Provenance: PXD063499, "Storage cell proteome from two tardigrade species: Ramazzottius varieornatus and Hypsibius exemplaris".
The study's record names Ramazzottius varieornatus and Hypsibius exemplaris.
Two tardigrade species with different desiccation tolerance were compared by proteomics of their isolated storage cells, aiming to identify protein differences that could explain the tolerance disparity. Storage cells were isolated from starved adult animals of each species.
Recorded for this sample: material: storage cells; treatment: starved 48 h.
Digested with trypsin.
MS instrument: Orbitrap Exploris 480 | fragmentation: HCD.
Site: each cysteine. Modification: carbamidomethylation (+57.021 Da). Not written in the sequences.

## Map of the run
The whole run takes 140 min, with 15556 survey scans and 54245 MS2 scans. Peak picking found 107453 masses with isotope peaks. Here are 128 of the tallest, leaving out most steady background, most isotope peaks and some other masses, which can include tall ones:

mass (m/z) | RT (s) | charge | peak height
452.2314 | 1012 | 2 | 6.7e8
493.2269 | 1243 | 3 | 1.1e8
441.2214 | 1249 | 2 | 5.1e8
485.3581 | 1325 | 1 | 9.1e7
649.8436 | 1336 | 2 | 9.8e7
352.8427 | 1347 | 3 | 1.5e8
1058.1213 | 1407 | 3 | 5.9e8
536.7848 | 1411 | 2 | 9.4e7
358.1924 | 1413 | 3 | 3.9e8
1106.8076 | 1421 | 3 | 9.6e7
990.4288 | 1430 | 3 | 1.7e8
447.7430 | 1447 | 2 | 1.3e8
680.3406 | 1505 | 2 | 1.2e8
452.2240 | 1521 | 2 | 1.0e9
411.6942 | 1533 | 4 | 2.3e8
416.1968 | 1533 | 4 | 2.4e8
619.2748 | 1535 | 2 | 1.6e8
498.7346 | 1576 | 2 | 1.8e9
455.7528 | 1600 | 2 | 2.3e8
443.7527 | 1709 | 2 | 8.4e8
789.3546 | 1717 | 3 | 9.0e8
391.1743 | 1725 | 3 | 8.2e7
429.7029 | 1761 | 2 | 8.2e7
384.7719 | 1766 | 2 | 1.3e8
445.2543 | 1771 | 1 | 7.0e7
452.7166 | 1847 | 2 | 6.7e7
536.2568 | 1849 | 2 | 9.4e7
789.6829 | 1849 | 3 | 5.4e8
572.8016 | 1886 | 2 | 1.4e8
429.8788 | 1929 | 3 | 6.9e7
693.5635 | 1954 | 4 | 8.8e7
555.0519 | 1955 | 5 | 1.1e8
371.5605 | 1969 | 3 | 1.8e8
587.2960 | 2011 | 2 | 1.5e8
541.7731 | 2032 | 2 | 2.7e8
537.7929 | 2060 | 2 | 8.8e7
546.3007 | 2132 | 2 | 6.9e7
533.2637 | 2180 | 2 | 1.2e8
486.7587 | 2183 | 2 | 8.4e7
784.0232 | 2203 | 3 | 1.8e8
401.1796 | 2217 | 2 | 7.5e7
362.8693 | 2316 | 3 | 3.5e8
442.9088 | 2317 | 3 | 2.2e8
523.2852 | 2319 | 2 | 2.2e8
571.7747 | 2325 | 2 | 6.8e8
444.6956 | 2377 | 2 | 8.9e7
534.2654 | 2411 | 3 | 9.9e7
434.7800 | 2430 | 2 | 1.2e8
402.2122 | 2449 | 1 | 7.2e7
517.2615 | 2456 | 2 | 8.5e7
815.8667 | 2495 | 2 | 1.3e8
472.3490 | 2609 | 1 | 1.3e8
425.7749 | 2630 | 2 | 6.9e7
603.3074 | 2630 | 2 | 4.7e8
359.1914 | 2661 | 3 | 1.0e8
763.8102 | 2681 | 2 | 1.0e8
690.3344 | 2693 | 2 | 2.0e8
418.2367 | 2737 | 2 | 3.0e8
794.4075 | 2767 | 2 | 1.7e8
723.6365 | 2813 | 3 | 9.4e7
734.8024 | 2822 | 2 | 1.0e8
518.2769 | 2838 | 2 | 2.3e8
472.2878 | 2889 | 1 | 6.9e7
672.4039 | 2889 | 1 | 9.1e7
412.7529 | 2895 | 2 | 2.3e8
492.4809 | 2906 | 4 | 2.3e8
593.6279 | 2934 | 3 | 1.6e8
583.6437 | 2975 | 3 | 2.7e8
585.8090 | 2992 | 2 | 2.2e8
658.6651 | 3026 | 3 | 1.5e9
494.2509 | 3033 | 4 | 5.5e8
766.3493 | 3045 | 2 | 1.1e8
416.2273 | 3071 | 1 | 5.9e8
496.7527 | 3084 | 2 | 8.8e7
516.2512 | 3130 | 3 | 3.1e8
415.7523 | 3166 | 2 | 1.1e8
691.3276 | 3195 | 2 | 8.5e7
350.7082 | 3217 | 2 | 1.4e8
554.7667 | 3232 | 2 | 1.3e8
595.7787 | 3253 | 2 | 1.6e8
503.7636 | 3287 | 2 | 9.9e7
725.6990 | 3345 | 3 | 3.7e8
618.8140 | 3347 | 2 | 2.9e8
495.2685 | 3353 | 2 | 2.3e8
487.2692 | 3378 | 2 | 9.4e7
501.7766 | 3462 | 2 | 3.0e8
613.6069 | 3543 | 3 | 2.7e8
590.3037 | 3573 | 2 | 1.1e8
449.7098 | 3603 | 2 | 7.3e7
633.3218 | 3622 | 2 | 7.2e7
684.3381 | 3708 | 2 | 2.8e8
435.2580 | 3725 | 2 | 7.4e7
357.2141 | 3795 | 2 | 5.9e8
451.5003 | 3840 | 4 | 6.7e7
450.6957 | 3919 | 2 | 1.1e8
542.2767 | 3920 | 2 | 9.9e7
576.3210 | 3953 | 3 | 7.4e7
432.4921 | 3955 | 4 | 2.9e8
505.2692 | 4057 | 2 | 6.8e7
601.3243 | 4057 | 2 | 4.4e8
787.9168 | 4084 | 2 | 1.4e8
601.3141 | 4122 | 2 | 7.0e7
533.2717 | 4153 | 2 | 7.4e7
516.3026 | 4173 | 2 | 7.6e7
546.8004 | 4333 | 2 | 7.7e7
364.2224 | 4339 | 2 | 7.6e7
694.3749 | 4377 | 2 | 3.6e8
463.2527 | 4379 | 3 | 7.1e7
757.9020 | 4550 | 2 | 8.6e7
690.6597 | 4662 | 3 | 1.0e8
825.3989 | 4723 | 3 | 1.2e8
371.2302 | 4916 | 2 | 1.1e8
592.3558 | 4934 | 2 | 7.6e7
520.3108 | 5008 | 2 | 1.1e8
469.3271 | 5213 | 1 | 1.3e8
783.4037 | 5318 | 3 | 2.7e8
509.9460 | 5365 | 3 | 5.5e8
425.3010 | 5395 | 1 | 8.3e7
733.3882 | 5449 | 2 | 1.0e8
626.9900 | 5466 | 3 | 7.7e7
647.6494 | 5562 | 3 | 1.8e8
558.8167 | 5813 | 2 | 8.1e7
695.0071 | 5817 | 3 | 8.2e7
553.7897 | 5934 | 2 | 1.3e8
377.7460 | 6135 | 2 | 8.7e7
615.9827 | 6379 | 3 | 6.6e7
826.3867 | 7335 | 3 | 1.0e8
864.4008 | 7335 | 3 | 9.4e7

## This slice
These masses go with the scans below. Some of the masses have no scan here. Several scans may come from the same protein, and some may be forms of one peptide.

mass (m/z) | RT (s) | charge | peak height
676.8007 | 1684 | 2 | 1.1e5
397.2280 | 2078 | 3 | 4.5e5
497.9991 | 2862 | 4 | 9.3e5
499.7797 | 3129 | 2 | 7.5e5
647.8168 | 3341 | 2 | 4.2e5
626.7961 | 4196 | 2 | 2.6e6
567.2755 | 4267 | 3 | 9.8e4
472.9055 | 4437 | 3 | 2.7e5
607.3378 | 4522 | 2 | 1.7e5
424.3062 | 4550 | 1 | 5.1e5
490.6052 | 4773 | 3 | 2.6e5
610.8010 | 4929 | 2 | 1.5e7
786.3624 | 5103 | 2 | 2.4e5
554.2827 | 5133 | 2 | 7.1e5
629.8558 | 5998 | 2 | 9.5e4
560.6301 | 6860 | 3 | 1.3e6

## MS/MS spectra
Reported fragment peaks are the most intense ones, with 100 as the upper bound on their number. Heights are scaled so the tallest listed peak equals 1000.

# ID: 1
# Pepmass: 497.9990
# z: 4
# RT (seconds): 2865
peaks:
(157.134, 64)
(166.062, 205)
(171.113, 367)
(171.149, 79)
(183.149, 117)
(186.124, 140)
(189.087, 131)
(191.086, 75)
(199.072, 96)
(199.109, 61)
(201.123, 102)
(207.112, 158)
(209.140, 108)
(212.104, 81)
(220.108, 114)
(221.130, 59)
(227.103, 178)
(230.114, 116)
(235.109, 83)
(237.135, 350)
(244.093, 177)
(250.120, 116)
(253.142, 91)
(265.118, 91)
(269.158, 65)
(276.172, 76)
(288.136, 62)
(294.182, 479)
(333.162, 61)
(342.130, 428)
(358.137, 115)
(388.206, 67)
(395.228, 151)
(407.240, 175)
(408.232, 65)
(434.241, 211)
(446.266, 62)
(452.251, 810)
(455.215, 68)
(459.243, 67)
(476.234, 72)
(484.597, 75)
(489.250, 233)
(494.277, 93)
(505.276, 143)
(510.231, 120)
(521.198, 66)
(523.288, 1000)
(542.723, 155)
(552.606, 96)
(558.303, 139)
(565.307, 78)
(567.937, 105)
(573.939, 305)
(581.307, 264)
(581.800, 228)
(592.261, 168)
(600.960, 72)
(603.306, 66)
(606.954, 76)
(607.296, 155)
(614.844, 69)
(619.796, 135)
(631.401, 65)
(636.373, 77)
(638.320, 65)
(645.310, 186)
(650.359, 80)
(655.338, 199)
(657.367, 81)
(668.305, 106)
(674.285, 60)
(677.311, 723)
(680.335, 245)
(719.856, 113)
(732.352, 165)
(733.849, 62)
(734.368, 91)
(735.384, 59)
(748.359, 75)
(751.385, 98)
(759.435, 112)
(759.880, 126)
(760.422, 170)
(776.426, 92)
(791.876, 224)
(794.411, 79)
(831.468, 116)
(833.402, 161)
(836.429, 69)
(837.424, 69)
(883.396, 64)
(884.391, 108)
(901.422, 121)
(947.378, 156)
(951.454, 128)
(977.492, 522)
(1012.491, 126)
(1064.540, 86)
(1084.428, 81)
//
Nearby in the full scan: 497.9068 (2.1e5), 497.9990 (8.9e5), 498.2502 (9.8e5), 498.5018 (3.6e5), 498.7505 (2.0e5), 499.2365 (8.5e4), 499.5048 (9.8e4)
Rank 1: AVVHSADM(ox)GKPEDIAGTFK, probability 99%
Matched peaks: y2+ at 294.18, y3+ at 395.23, y4+ at 452.25, y5+ at 523.29, y6+ at 636.37, y9+ at 977.49, y9++ at 489.25, y11+++ at 388.21, y14++ at 748.36, y15++ at 791.88, y16+++ at 573.94, y17+++ at 606.95, b2+ at 171.11, b4+ at 407.24, b5+ at 494.28, b6+ at 565.31, b7+ at 680.34, b9+ at 884.39, b10+ at 1012.49, b12++ at 619.80, b13++ at 677.31, b14++ at 733.85, y2-H2O+ at 276.17, y4-H2O+ at 434.24, y5-H2O+ at 505.28, y5-H2O++ at 253.14, y7-NH3+ at 734.37, y15-CH4SO++ at 759.88, y17-NH3++ at 901.42, b13-H2O++ at 668.31, internal-GK at 186.12, internal-PE-CO at 199.11, internal-VH-CO at 209.14, internal-AGT-H2O at 212.10, internal-PE at 227.10, internal-AGT at 230.11, internal-VH at 237.14, internal-M(ox)GK at 333.16, internal-PED at 342.13, internal-PEDI at 455.22

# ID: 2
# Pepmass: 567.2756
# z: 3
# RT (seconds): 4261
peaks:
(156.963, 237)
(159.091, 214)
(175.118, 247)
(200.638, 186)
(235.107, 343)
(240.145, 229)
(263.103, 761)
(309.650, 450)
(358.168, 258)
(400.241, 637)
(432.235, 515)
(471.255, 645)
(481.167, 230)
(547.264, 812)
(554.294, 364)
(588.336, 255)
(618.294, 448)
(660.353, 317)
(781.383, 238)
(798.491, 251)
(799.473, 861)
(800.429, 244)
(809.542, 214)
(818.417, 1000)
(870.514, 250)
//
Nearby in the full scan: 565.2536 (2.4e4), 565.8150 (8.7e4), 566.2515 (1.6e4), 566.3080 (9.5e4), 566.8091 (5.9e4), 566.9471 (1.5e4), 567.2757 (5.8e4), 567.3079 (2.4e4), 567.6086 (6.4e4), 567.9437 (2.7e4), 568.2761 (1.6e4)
Rank 1: KGGDIM(ox)YTGTLDAWR, probability 99%
Matched peaks: y1+ at 175.12, y3+ at 432.24, y4+ at 547.26, y5+ at 660.35, y7+ at 818.42, b4+ at 358.17, b5+ at 471.26, b6+ at 618.29, b6++ at 309.65, b6-CH4SO+ at 554.29, immonium W at 159.09

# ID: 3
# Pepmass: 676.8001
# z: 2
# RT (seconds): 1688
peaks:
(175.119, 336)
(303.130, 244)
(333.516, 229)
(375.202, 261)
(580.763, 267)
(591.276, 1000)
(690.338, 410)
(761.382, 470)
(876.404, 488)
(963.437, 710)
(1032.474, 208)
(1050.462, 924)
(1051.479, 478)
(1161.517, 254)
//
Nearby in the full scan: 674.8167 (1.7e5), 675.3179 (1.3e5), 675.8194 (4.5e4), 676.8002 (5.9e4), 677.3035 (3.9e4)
Rank 1: SSQSSDAVSEAER, probability 99%
Matched peaks: y1+ at 175.12, y3+ at 375.20, y5+ at 591.28, y6+ at 690.34, y7+ at 761.38, y8+ at 876.40, y9+ at 963.44, y10+ at 1050.46, b3+ at 303.13, y10-H2O+ at 1032.47, y11-NH3+ at 1161.52, y11-H2O++ at 580.76

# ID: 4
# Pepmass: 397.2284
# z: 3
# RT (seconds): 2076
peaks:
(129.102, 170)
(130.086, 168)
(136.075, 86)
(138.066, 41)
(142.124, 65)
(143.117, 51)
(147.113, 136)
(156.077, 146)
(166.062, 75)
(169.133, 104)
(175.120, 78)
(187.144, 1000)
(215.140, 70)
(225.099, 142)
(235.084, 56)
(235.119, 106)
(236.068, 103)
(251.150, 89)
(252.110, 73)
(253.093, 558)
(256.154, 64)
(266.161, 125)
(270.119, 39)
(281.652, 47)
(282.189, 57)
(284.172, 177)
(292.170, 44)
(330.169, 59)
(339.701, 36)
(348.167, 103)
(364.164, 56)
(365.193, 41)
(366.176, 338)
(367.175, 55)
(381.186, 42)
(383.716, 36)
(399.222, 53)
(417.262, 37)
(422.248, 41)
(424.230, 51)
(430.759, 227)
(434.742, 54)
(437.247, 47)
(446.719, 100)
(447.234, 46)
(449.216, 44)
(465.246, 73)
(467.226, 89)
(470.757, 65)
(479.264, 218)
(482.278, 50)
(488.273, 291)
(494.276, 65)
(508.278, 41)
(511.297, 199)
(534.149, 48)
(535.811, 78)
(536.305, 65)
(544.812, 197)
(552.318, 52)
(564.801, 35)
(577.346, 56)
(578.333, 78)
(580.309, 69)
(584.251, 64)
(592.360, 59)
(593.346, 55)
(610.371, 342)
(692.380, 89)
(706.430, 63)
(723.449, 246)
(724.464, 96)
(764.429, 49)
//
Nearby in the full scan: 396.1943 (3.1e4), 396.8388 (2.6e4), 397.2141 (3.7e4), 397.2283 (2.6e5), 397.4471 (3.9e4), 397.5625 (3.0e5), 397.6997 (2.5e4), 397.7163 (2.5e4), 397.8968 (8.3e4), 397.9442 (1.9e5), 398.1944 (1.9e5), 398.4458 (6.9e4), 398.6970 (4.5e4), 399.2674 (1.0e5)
Rank 1: TLDHLVINHK, probability 99%
Matched peaks: y1+ at 147.11, y2+ at 284.17, y4+ at 511.30, y4++ at 256.15, y5+ at 610.37, y6+ at 723.45, y7++ at 430.76, y8++ at 488.27, y9++ at 544.81, b2+ at 215.14, b3+ at 330.17, b4+ at 467.23, b5+ at 580.31, y1-H2O+ at 129.10, y1-NH3+ at 130.09, y2-H2O+ at 266.16, y3-NH3+ at 381.19, y4-NH3+ at 494.28, y5-NH3+ at 593.35, y6-NH3+ at 706.43, y7-NH3++ at 422.25, y8-H2O++ at 479.26, y9-H2O++ at 535.81, y9-NH3++ at 536.31, b4-H2O+ at 449.22, b5-H2O++ at 281.65, a2+ at 187.14, a5+ at 552.32, internal-DH-CO at 225.10, internal-HL at 251.15, internal-NH at 252.11, internal-DH at 253.09, internal-INH at 365.19, internal-LDH at 366.18, internal-DHLV at 465.25

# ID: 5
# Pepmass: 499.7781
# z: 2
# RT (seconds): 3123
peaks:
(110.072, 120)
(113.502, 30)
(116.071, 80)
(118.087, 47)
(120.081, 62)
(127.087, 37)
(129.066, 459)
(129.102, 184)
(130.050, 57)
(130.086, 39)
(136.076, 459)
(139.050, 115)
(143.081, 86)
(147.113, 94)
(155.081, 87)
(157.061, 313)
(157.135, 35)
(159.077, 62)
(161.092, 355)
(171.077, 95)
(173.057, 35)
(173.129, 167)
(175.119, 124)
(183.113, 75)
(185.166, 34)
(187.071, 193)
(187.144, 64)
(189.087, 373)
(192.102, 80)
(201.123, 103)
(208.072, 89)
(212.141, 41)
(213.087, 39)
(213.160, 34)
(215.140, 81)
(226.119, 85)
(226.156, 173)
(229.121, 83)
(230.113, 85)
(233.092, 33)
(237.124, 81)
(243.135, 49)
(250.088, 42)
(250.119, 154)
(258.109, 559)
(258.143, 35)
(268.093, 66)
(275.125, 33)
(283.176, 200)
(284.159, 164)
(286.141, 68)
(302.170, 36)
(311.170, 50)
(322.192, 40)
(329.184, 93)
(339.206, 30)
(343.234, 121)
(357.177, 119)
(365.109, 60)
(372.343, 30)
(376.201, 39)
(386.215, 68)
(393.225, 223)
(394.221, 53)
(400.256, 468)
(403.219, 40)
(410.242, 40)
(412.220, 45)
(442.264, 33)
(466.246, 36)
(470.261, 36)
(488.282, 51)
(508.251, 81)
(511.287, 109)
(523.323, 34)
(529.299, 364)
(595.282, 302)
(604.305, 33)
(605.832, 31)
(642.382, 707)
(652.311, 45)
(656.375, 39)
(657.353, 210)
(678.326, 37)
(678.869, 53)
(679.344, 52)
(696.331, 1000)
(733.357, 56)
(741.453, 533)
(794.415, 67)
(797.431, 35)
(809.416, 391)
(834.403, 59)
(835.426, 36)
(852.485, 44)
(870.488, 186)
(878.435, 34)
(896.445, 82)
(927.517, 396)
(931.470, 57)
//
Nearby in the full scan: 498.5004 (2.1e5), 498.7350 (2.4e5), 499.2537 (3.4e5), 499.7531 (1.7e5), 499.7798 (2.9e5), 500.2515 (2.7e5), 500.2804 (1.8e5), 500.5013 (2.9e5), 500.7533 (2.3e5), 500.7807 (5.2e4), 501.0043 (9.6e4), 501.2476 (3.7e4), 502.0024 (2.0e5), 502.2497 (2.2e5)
Rank 1: AGEVLEGPKV, probability 99%
Matched peaks: y1+ at 118.09, y3+ at 343.23, y4+ at 400.26, y5+ at 529.30, y6+ at 642.38, y7+ at 741.45, y8+ at 870.49, y9+ at 927.52, b2+ at 129.07, b3+ at 258.11, b4+ at 357.18, b5+ at 470.26, y5-H2O+ at 511.29, y8-H2O+ at 852.49, a3+ at 230.11, a4+ at 329.18, a5+ at 442.26, internal-GPK at 283.18, internal-GEV at 286.14, internal-EGPK at 412.22

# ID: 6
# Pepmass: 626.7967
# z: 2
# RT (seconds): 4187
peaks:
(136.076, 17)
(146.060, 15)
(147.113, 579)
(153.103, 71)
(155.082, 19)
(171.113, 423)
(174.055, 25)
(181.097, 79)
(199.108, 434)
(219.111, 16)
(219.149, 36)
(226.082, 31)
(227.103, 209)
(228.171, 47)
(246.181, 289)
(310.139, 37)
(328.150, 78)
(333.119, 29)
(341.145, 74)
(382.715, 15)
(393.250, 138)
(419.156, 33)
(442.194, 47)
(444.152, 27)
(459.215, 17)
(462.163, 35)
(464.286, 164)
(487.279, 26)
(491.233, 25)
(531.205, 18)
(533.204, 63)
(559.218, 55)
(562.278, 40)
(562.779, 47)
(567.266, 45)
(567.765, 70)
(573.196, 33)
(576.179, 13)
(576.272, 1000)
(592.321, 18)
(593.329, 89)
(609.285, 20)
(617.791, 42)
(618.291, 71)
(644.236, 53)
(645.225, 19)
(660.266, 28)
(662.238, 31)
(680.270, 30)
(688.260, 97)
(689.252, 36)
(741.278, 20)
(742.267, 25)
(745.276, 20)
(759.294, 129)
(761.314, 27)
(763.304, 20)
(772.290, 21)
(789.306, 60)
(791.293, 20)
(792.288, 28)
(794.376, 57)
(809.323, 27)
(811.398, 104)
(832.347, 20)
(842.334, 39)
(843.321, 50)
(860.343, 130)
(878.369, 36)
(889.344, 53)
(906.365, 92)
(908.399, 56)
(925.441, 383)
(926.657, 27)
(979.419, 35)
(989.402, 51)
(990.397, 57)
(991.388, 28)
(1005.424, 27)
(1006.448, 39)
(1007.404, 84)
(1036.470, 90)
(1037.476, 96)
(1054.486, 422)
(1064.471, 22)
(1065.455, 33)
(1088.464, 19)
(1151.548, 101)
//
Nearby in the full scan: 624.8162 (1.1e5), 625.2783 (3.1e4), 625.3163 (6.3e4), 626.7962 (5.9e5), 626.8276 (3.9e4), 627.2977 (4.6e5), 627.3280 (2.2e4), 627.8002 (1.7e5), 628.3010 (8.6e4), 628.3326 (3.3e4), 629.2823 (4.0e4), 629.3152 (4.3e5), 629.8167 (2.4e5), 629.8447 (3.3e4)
Rank 1: TPENW(diox)EAFVK, probability 90%
Matched peaks: y1+ at 147.11, y2+ at 246.18, y3+ at 393.25, y4+ at 464.29, y5+ at 593.33, y6+ at 811.40, y7+ at 925.44, y8+ at 1054.49, y9++ at 576.27, b2+ at 199.11, b3+ at 328.15, b4+ at 442.19, b5+ at 660.27, b6+ at 789.31, b7+ at 860.34, b8+ at 1007.40, y2-H2O+ at 228.17, y6-NH3+ at 794.38, y8-H2O+ at 1036.47, y9-H2O++ at 567.27, b2-H2O+ at 181.10, b3-H2O+ at 310.14, b7-H2O+ at 842.33, b7-NH3+ at 843.32, b8-H2O+ at 989.40, b9-H2O+ at 1088.46, a2+ at 171.11, a6+ at 761.31, a7+ at 832.35, a8+ at 979.42, precursor-H2O++ at 617.79, internal-AF at 219.11, internal-PE at 227.10, internal-NW(diox) at 333.12, internal-PEN at 341.15, internal-W(diox)EA at 419.16, internal-ENW(diox)-H2O at 444.15, internal-ENW(diox) at 462.16, internal-PENW(diox) at 559.22, internal-PENW(diox)E at 688.26, internal-PENW(diox)EA at 759.29, b8-H2O+ isotope at 990.40, y8-H2O+ isotope at 1037.48

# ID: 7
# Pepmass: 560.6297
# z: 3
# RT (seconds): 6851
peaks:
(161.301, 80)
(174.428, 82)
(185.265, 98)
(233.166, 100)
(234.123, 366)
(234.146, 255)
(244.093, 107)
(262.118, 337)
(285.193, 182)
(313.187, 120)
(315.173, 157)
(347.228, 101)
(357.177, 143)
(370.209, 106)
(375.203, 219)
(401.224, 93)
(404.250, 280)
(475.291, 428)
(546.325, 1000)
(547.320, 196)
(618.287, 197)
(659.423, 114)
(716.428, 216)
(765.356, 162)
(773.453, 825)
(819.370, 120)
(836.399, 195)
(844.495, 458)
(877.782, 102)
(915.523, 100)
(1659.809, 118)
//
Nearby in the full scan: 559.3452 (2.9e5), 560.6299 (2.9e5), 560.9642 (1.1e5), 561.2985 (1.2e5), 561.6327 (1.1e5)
Rank 1: NFLQDFAAGGIAAGISK, probability 99%
Matched peaks: y2+ at 234.15, y3+ at 347.23, y4+ at 404.25, y5+ at 475.29, y6+ at 546.33, y8+ at 716.43, y9+ at 773.45, y10+ at 844.50, y11+ at 915.52, b2+ at 262.12, b3+ at 375.20, b5+ at 618.29, b6+ at 765.36, b7+ at 836.40, b7-NH3+ at 819.37, a2+ at 234.12, internal-QD at 244.09, internal-GIAA at 313.19, internal-LQD at 357.18

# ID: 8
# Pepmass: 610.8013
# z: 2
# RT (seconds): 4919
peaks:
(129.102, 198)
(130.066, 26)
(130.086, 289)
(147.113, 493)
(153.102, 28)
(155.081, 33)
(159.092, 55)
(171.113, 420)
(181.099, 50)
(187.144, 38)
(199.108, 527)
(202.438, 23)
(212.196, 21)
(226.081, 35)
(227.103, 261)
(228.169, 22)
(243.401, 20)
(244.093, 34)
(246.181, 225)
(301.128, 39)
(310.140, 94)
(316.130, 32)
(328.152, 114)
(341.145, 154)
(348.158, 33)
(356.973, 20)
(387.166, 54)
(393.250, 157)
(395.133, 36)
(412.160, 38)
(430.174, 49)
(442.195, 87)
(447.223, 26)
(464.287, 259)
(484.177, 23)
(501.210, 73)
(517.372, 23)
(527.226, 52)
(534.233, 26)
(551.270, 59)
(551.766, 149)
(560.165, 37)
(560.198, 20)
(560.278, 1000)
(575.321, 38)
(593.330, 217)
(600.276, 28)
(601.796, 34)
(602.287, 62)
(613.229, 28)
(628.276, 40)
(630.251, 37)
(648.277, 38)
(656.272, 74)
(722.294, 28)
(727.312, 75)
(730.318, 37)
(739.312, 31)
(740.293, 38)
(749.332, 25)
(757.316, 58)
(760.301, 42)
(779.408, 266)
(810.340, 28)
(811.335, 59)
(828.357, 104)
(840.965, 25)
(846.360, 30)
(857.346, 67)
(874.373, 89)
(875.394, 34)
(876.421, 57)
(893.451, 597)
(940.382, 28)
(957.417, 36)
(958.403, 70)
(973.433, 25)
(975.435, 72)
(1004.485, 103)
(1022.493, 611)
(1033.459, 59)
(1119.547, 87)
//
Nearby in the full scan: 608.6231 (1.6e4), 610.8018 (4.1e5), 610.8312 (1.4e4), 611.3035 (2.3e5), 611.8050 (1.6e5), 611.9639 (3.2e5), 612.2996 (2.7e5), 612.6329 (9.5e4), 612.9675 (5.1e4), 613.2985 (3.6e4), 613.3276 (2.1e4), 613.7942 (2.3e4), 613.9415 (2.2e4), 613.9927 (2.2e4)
Compared with scan 6, the neutral mass is about 31.99 Da lighter. The peaks in common include that scan's b2+, b3+, b4+, y1+, y2+, y3+, y4+ and y5+. Shifted by that mass: that scan's b5+ to 628.28, b6+ to 757.32, b7+ to 828.36, y6+ to 779.41, y7+ to 893.45.
Rank 1: TPENWEAFVK, probability 99%
Matched peaks: y1+ at 147.11, y2+ at 246.18, y3+ at 393.25, y4+ at 464.29, y5+ at 593.33, y6+ at 779.41, y7+ at 893.45, y8+ at 1022.49, y9+ at 1119.55, y9++ at 560.28, b2+ at 199.11, b3+ at 328.15, b4+ at 442.20, b5+ at 628.28, b6+ at 757.32, b7+ at 828.36, y1-H2O+ at 129.10, y1-NH3+ at 130.09, y2-H2O+ at 228.17, y5-H2O+ at 575.32, y7-NH3+ at 876.42, y8-H2O+ at 1004.49, y9-H2O++ at 551.27, y9-NH3++ at 551.77, b2-H2O+ at 181.10, b3-H2O+ at 310.14, b6-H2O+ at 739.31, b6-NH3+ at 740.29, b7-H2O+ at 810.34, b8-H2O+ at 957.42, b8-NH3+ at 958.40, a2+ at 171.11, a5+ at 600.28, precursor-H2O++ at 601.80, precursor-NH3++ at 602.29, internal-EN-H2O at 226.08, internal-PE at 227.10, internal-EN at 244.09, internal-NW at 301.13, internal-WE at 316.13, internal-PEN at 341.15, internal-EAF at 348.16, internal-WEA at 387.17, internal-ENW-H2O at 412.16, internal-ENW at 430.17, internal-EAFV at 447.22, internal-NWEA at 501.21, internal-PENW at 527.23, internal-WEAF at 534.23, internal-PENWE at 656.27, immonium W at 159.09

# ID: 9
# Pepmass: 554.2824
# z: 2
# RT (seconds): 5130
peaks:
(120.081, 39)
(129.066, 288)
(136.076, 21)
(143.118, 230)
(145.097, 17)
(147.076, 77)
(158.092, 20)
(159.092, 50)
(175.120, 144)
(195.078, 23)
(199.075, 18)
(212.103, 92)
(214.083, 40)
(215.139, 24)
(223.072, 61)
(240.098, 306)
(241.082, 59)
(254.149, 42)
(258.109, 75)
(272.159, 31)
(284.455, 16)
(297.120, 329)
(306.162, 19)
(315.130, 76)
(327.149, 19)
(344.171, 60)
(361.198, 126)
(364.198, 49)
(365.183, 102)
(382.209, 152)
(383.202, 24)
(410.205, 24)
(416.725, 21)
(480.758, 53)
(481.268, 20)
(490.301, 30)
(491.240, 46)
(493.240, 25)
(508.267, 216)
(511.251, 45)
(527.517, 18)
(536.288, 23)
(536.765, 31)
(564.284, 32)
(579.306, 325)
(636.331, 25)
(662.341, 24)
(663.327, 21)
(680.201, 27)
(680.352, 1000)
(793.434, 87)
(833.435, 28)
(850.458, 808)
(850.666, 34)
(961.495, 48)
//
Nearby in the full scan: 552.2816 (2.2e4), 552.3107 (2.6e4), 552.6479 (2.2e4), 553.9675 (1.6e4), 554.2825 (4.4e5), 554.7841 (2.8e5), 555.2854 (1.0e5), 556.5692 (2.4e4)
Rank 1: EQGITAFWR, probability 99%
Matched peaks: y1+ at 175.12, y2+ at 361.20, y3+ at 508.27, y4+ at 579.31, y5+ at 680.35, y6+ at 793.43, y7+ at 850.46, b2+ at 258.11, b3+ at 315.13, y1-NH3+ at 158.09, y2-NH3+ at 344.17, y3-NH3+ at 491.24, y5-H2O+ at 662.34, y5-NH3+ at 663.33, y7-NH3+ at 833.44, y7-H2O++ at 416.73, y8-NH3+ at 961.50, y8-H2O++ at 480.76, b2-H2O+ at 240.10, b2-NH3+ at 241.08, b3-H2O+ at 297.12, b4-H2O+ at 410.21, b5-H2O+ at 511.25, internal-IT at 215.14, internal-GIT-H2O at 254.15, internal-GIT at 272.16, immonium F at 120.08, immonium W at 159.09

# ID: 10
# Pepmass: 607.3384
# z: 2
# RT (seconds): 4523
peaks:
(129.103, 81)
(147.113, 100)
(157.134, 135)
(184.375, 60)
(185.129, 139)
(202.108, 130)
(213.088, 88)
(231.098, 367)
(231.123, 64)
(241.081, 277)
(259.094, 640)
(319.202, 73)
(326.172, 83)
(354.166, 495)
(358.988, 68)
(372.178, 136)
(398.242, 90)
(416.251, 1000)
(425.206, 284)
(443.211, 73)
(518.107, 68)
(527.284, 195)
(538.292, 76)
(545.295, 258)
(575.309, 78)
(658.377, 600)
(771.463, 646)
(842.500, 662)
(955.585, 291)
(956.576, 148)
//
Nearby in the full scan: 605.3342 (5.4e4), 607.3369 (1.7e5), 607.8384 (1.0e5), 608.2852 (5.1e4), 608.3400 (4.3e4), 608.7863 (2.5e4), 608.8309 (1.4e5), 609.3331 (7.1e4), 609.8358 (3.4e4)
Rank 1: EELALLEPTAK, probability 99%
Matched peaks: y1+ at 147.11, y3+ at 319.20, y4+ at 416.25, y5+ at 545.30, y6+ at 658.38, y7+ at 771.46, y8+ at 842.50, y9+ at 955.59, b2+ at 259.09, b3+ at 372.18, b4+ at 443.21, y1-H2O+ at 129.10, y4-H2O+ at 398.24, y5-H2O+ at 527.28, b2-H2O+ at 241.08, b3-H2O+ at 354.17, b4-H2O+ at 425.21, b5-H2O+ at 538.29, a2+ at 231.10, internal-LA-CO at 157.13, internal-LA at 185.13

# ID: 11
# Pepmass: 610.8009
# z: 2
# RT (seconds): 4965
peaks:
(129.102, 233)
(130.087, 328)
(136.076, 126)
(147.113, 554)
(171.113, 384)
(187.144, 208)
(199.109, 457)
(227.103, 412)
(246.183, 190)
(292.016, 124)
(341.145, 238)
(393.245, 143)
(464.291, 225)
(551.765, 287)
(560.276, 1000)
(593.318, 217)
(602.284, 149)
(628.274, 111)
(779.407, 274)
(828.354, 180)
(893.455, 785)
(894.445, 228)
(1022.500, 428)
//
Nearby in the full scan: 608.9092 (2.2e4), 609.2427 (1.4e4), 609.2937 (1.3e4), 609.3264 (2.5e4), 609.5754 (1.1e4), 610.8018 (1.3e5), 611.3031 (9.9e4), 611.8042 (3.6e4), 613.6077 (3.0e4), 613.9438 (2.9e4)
The same precursor as scan 8. Shared peaks include scan 8's y2+, y3+, y4+, y5+, y6+, y7+, y8+ and y9++.
Rank 1: TPENWEAFVK, probability 99%
Matched peaks: y1+ at 147.11, y2+ at 246.18, y3+ at 393.25, y4+ at 464.29, y5+ at 593.32, y6+ at 779.41, y7+ at 893.46, y8+ at 1022.50, y9++ at 560.28, b2+ at 199.11, b5+ at 628.27, b7+ at 828.35, y1-H2O+ at 129.10, y1-NH3+ at 130.09, y9-NH3++ at 551.77, a2+ at 171.11, precursor-NH3++ at 602.28, internal-PE at 227.10, internal-PEN at 341.15

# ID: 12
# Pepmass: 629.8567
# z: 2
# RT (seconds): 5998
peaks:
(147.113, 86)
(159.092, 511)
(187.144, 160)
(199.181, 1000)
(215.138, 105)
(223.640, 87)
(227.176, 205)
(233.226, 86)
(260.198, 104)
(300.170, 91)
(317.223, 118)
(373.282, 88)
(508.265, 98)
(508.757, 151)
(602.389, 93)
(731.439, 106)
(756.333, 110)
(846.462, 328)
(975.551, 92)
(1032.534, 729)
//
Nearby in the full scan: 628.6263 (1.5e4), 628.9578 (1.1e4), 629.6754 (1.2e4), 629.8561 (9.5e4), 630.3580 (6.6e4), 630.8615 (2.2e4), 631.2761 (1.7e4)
Rank 1: LIWDETQLLK, probability 99%
Matched peaks: y1+ at 147.11, y2+ at 260.20, y3+ at 373.28, y5+ at 602.39, y6+ at 731.44, y7+ at 846.46, y8+ at 1032.53, b2+ at 227.18, y8-NH3++ at 508.27, a2+ at 199.18, internal-IW at 300.17, immonium W at 159.09

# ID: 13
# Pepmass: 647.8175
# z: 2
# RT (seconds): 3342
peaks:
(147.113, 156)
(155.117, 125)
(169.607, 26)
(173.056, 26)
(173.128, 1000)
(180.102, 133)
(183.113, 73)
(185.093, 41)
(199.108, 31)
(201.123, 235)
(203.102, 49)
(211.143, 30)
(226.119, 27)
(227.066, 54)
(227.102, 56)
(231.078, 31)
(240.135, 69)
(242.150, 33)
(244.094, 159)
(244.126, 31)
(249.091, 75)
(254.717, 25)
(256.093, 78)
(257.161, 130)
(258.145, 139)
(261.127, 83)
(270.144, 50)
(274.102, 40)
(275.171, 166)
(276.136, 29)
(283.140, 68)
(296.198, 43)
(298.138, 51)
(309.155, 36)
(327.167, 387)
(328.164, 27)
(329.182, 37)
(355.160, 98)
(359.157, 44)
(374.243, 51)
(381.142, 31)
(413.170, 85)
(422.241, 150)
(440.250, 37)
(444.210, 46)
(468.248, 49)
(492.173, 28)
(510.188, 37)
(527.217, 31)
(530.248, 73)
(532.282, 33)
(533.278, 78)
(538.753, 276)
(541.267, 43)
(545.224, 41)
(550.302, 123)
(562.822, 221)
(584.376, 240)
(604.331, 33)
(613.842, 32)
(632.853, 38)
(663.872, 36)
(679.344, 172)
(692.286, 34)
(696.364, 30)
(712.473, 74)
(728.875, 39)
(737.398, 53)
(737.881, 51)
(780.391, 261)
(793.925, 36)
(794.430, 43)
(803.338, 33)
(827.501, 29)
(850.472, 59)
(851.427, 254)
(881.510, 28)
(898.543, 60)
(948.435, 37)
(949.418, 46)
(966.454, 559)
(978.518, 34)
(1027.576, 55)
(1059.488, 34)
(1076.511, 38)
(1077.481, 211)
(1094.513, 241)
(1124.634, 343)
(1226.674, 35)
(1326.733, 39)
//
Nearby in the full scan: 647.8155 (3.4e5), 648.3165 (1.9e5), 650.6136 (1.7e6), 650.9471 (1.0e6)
Rank 1: SLQDATEQFQK, probability 99%
Matched peaks: y1+ at 147.11, y2+ at 275.17, y3+ at 422.24, y4+ at 550.30, y5+ at 679.34, y6+ at 780.39, y7+ at 851.43, y8+ at 966.45, y9+ at 1094.51, b2+ at 201.12, b3+ at 329.18, b4+ at 444.21, y2-H2O+ at 257.16, y2-NH3+ at 258.15, y8-H2O+ at 948.44, y9-H2O+ at 1076.51, y9-NH3+ at 1077.48, y9-H2O++ at 538.75, b2-H2O+ at 183.11, a2+ at 173.13, internal-LQ at 242.15, internal-QD at 244.09, internal-QF at 276.14, internal-TEQ at 359.16

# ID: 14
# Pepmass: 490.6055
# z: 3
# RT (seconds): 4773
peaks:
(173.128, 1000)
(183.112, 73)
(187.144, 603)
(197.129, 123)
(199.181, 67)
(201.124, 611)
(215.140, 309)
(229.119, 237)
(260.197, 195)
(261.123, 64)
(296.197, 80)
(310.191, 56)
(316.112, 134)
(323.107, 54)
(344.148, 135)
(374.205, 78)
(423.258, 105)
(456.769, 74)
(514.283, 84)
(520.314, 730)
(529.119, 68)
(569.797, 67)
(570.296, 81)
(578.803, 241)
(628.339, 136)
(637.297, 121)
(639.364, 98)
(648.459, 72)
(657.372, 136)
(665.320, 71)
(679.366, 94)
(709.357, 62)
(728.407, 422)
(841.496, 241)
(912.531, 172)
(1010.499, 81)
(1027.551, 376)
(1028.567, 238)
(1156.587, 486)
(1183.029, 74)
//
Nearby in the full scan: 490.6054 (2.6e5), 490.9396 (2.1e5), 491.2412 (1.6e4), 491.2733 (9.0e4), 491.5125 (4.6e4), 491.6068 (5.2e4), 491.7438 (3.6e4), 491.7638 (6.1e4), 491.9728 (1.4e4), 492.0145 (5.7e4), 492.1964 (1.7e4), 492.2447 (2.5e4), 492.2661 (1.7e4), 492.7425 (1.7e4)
Rank 1: ITVEDALAHPYLK, probability 99%
Matched peaks: y2+ at 260.20, y3+ at 423.26, y4+ at 520.31, y5+ at 657.37, y6+ at 728.41, y7+ at 841.50, y8+ at 912.53, y8++ at 456.77, y9+ at 1027.55, y9++ at 514.28, y10+ at 1156.59, y10++ at 578.80, y11++ at 628.34, b2+ at 215.14, y10-H2O++ at 569.80, y10-NH3++ at 570.30, b2-H2O+ at 197.13, b3-H2O+ at 296.20, a2+ at 187.14, internal-TV-CO at 173.13, internal-TV-H2O at 183.11, internal-TV at 201.12, internal-VE at 229.12, internal-PY at 261.12, internal-EDA at 316.11, internal-VED at 344.15, internal-PYL at 374.21

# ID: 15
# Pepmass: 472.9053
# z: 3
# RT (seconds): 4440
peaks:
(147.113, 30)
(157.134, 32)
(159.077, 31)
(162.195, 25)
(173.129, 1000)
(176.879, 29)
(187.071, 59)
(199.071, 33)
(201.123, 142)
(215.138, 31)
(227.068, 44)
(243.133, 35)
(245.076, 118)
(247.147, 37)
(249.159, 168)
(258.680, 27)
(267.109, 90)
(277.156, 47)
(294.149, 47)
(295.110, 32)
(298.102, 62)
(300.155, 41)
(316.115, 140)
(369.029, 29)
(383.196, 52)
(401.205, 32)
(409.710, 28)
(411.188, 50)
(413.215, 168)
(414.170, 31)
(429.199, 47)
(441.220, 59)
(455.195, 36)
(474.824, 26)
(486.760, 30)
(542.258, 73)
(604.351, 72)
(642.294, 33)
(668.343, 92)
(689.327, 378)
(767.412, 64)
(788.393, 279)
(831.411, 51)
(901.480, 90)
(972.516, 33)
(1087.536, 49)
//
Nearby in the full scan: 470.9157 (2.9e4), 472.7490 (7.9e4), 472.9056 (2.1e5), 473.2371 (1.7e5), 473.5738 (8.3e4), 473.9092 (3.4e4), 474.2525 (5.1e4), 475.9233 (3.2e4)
Rank 1: SLEDALVFEHEK, probability 99%
Matched peaks: y1+ at 147.11, y3+ at 413.22, y4+ at 542.26, y5+ at 689.33, y6+ at 788.39, y7+ at 901.48, y8+ at 972.52, y8++ at 486.76, y9+ at 1087.54, b2+ at 201.12, a2+ at 173.13, internal-DA-CO at 159.08, internal-DA at 187.07, internal-LE-CO at 215.14, internal-ED-H2O at 227.07, internal-LE at 243.13, internal-ED at 245.08, internal-EH at 267.11, internal-EDA-H2O at 298.10, internal-DAL at 300.16, internal-EDA at 316.12, internal-LEDA at 429.20

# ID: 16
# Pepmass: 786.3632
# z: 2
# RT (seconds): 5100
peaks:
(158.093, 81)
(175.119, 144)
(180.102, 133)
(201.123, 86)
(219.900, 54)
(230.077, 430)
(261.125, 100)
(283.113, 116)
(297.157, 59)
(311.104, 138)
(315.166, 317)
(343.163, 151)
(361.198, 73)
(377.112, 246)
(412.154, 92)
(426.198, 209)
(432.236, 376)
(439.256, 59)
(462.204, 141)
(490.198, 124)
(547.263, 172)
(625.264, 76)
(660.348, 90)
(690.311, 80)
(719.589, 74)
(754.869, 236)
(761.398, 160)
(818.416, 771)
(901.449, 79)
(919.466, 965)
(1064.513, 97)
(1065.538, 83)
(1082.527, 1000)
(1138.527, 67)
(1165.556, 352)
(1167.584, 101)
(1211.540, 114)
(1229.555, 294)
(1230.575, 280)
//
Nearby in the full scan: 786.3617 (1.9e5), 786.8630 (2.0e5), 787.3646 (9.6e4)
Compared with scan 2, this peptide measures about 128.09 Da lighter. Recurring here: scan 2's y1+, y3+, y4+, y5+ and y7+. Moved by the same mass: that scan's b4+ to 230.08 (b3+ here), b5+ to 343.16 (b4+ here), b6+ to 490.20 (b5+ here).
Rank 1: GGDIM(ox)YTGTLDAWR, probability 99%
Matched peaks: y1+ at 175.12, y2+ at 361.20, y3+ at 432.24, y4+ at 547.26, y5+ at 660.35, y6+ at 761.40, y7+ at 818.42, y8+ at 919.47, y9+ at 1082.53, y10+ at 1229.56, b3+ at 230.08, b4+ at 343.16, b5+ at 490.20, y1-NH3+ at 158.09, y8-H2O+ at 901.45, y9-H2O+ at 1064.51, b5-CH4SO+ at 426.20, b7-CH4SO+ at 690.31, a4+ at 315.17, a5+ at 462.20, internal-M(ox)Y-CO at 283.11, internal-M(ox)Y at 311.10, internal-M(ox)YT at 412.15

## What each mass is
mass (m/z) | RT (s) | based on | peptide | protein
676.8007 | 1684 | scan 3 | SSQSSDAVSEAER | Enoyl-CoA hydratase (A0A1D1VDV8)
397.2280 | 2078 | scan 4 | TLDHLVINHK | Hydroxysteroid 11-beta-dehydrogenase 1-like protein (A0A1D1UWK4)
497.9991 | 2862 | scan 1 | AVVHSADM(ox)GKPEDIAGTFK | Hydroxysteroid 11-beta-dehydrogenase 1-like protein (A0A1D1UWK4)
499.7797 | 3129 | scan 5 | AGEVLEGPKV | Hydroxysteroid 11-beta-dehydrogenase 1-like protein (A0A1D1UWK4)
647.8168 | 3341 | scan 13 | SLQDATEQFQK | Probable prefoldin subunit 6 (A0A1D1VD03)
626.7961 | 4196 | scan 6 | TPENW(diox)EAFVK | SAHS6 (A0A1D1UJP0)
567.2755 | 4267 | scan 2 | KGGDIM(ox)YTGTLDAWR | ADP/ATP translocase (A0A1D1VG77)
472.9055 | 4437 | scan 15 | SLEDALVFEHEK | Enoyl-CoA hydratase (A0A1D1VDV8)
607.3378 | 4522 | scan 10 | EELALLEPTAK | Probable prefoldin subunit 6 (A0A1D1VD03)
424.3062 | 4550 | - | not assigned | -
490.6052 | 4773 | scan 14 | ITVEDALAHPYLK | Mitogen-activated protein kinase (A0A1D1UYZ9)
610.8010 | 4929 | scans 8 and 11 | TPENWEAFVK | SAHS6 (A0A1D1UJP0)
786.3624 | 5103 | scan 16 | GGDIM(ox)YTGTLDAWR | ADP/ATP translocase (A0A1D1VG77)
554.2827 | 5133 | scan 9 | EQGITAFWR | ADP/ATP translocase (A0A1D1VG77)
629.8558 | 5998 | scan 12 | LIWDETQLLK | Mitogen-activated protein kinase (A0A1D1UYZ9)
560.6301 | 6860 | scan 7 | NFLQDFAAGGIAAGISK | ADP/ATP translocase (A0A1D1VG77)

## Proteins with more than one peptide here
- Scans 1, 4 and 5: 3 peptides of Hydroxysteroid 11-beta-dehydrogenase 1-like protein (RvY_04960-1, A0A1D1UWK4). These scans cover residues 88-106, 114-123 and 297-306 of its 306 residues.
- Scans 2, 7, 9 and 16: 4 peptides of ADP/ATP translocase (RvY_08772-1, A0A1D1VG77). These scans cover residues 11-27, 68-76 and 249-263 of its 314 residues.
- Scans 3 and 15: 2 peptides of Enoyl-CoA hydratase (RvY_10126-1, A0A1D1VDV8). These scans cover residues 51-63 and 292-303 of its 345 residues.
- Scans 10 and 13: 2 peptides of Probable prefoldin subunit 6 (RvY_09809-1, A0A1D1VD03). These scans cover residues 16-26 and 53-63 of its 137 residues.
- Scans 12 and 14: 2 peptides of Mitogen-activated protein kinase (RvY_06399-1, A0A1D1UYZ9). These scans cover residues 349-361 and 393-402 of its 413 residues.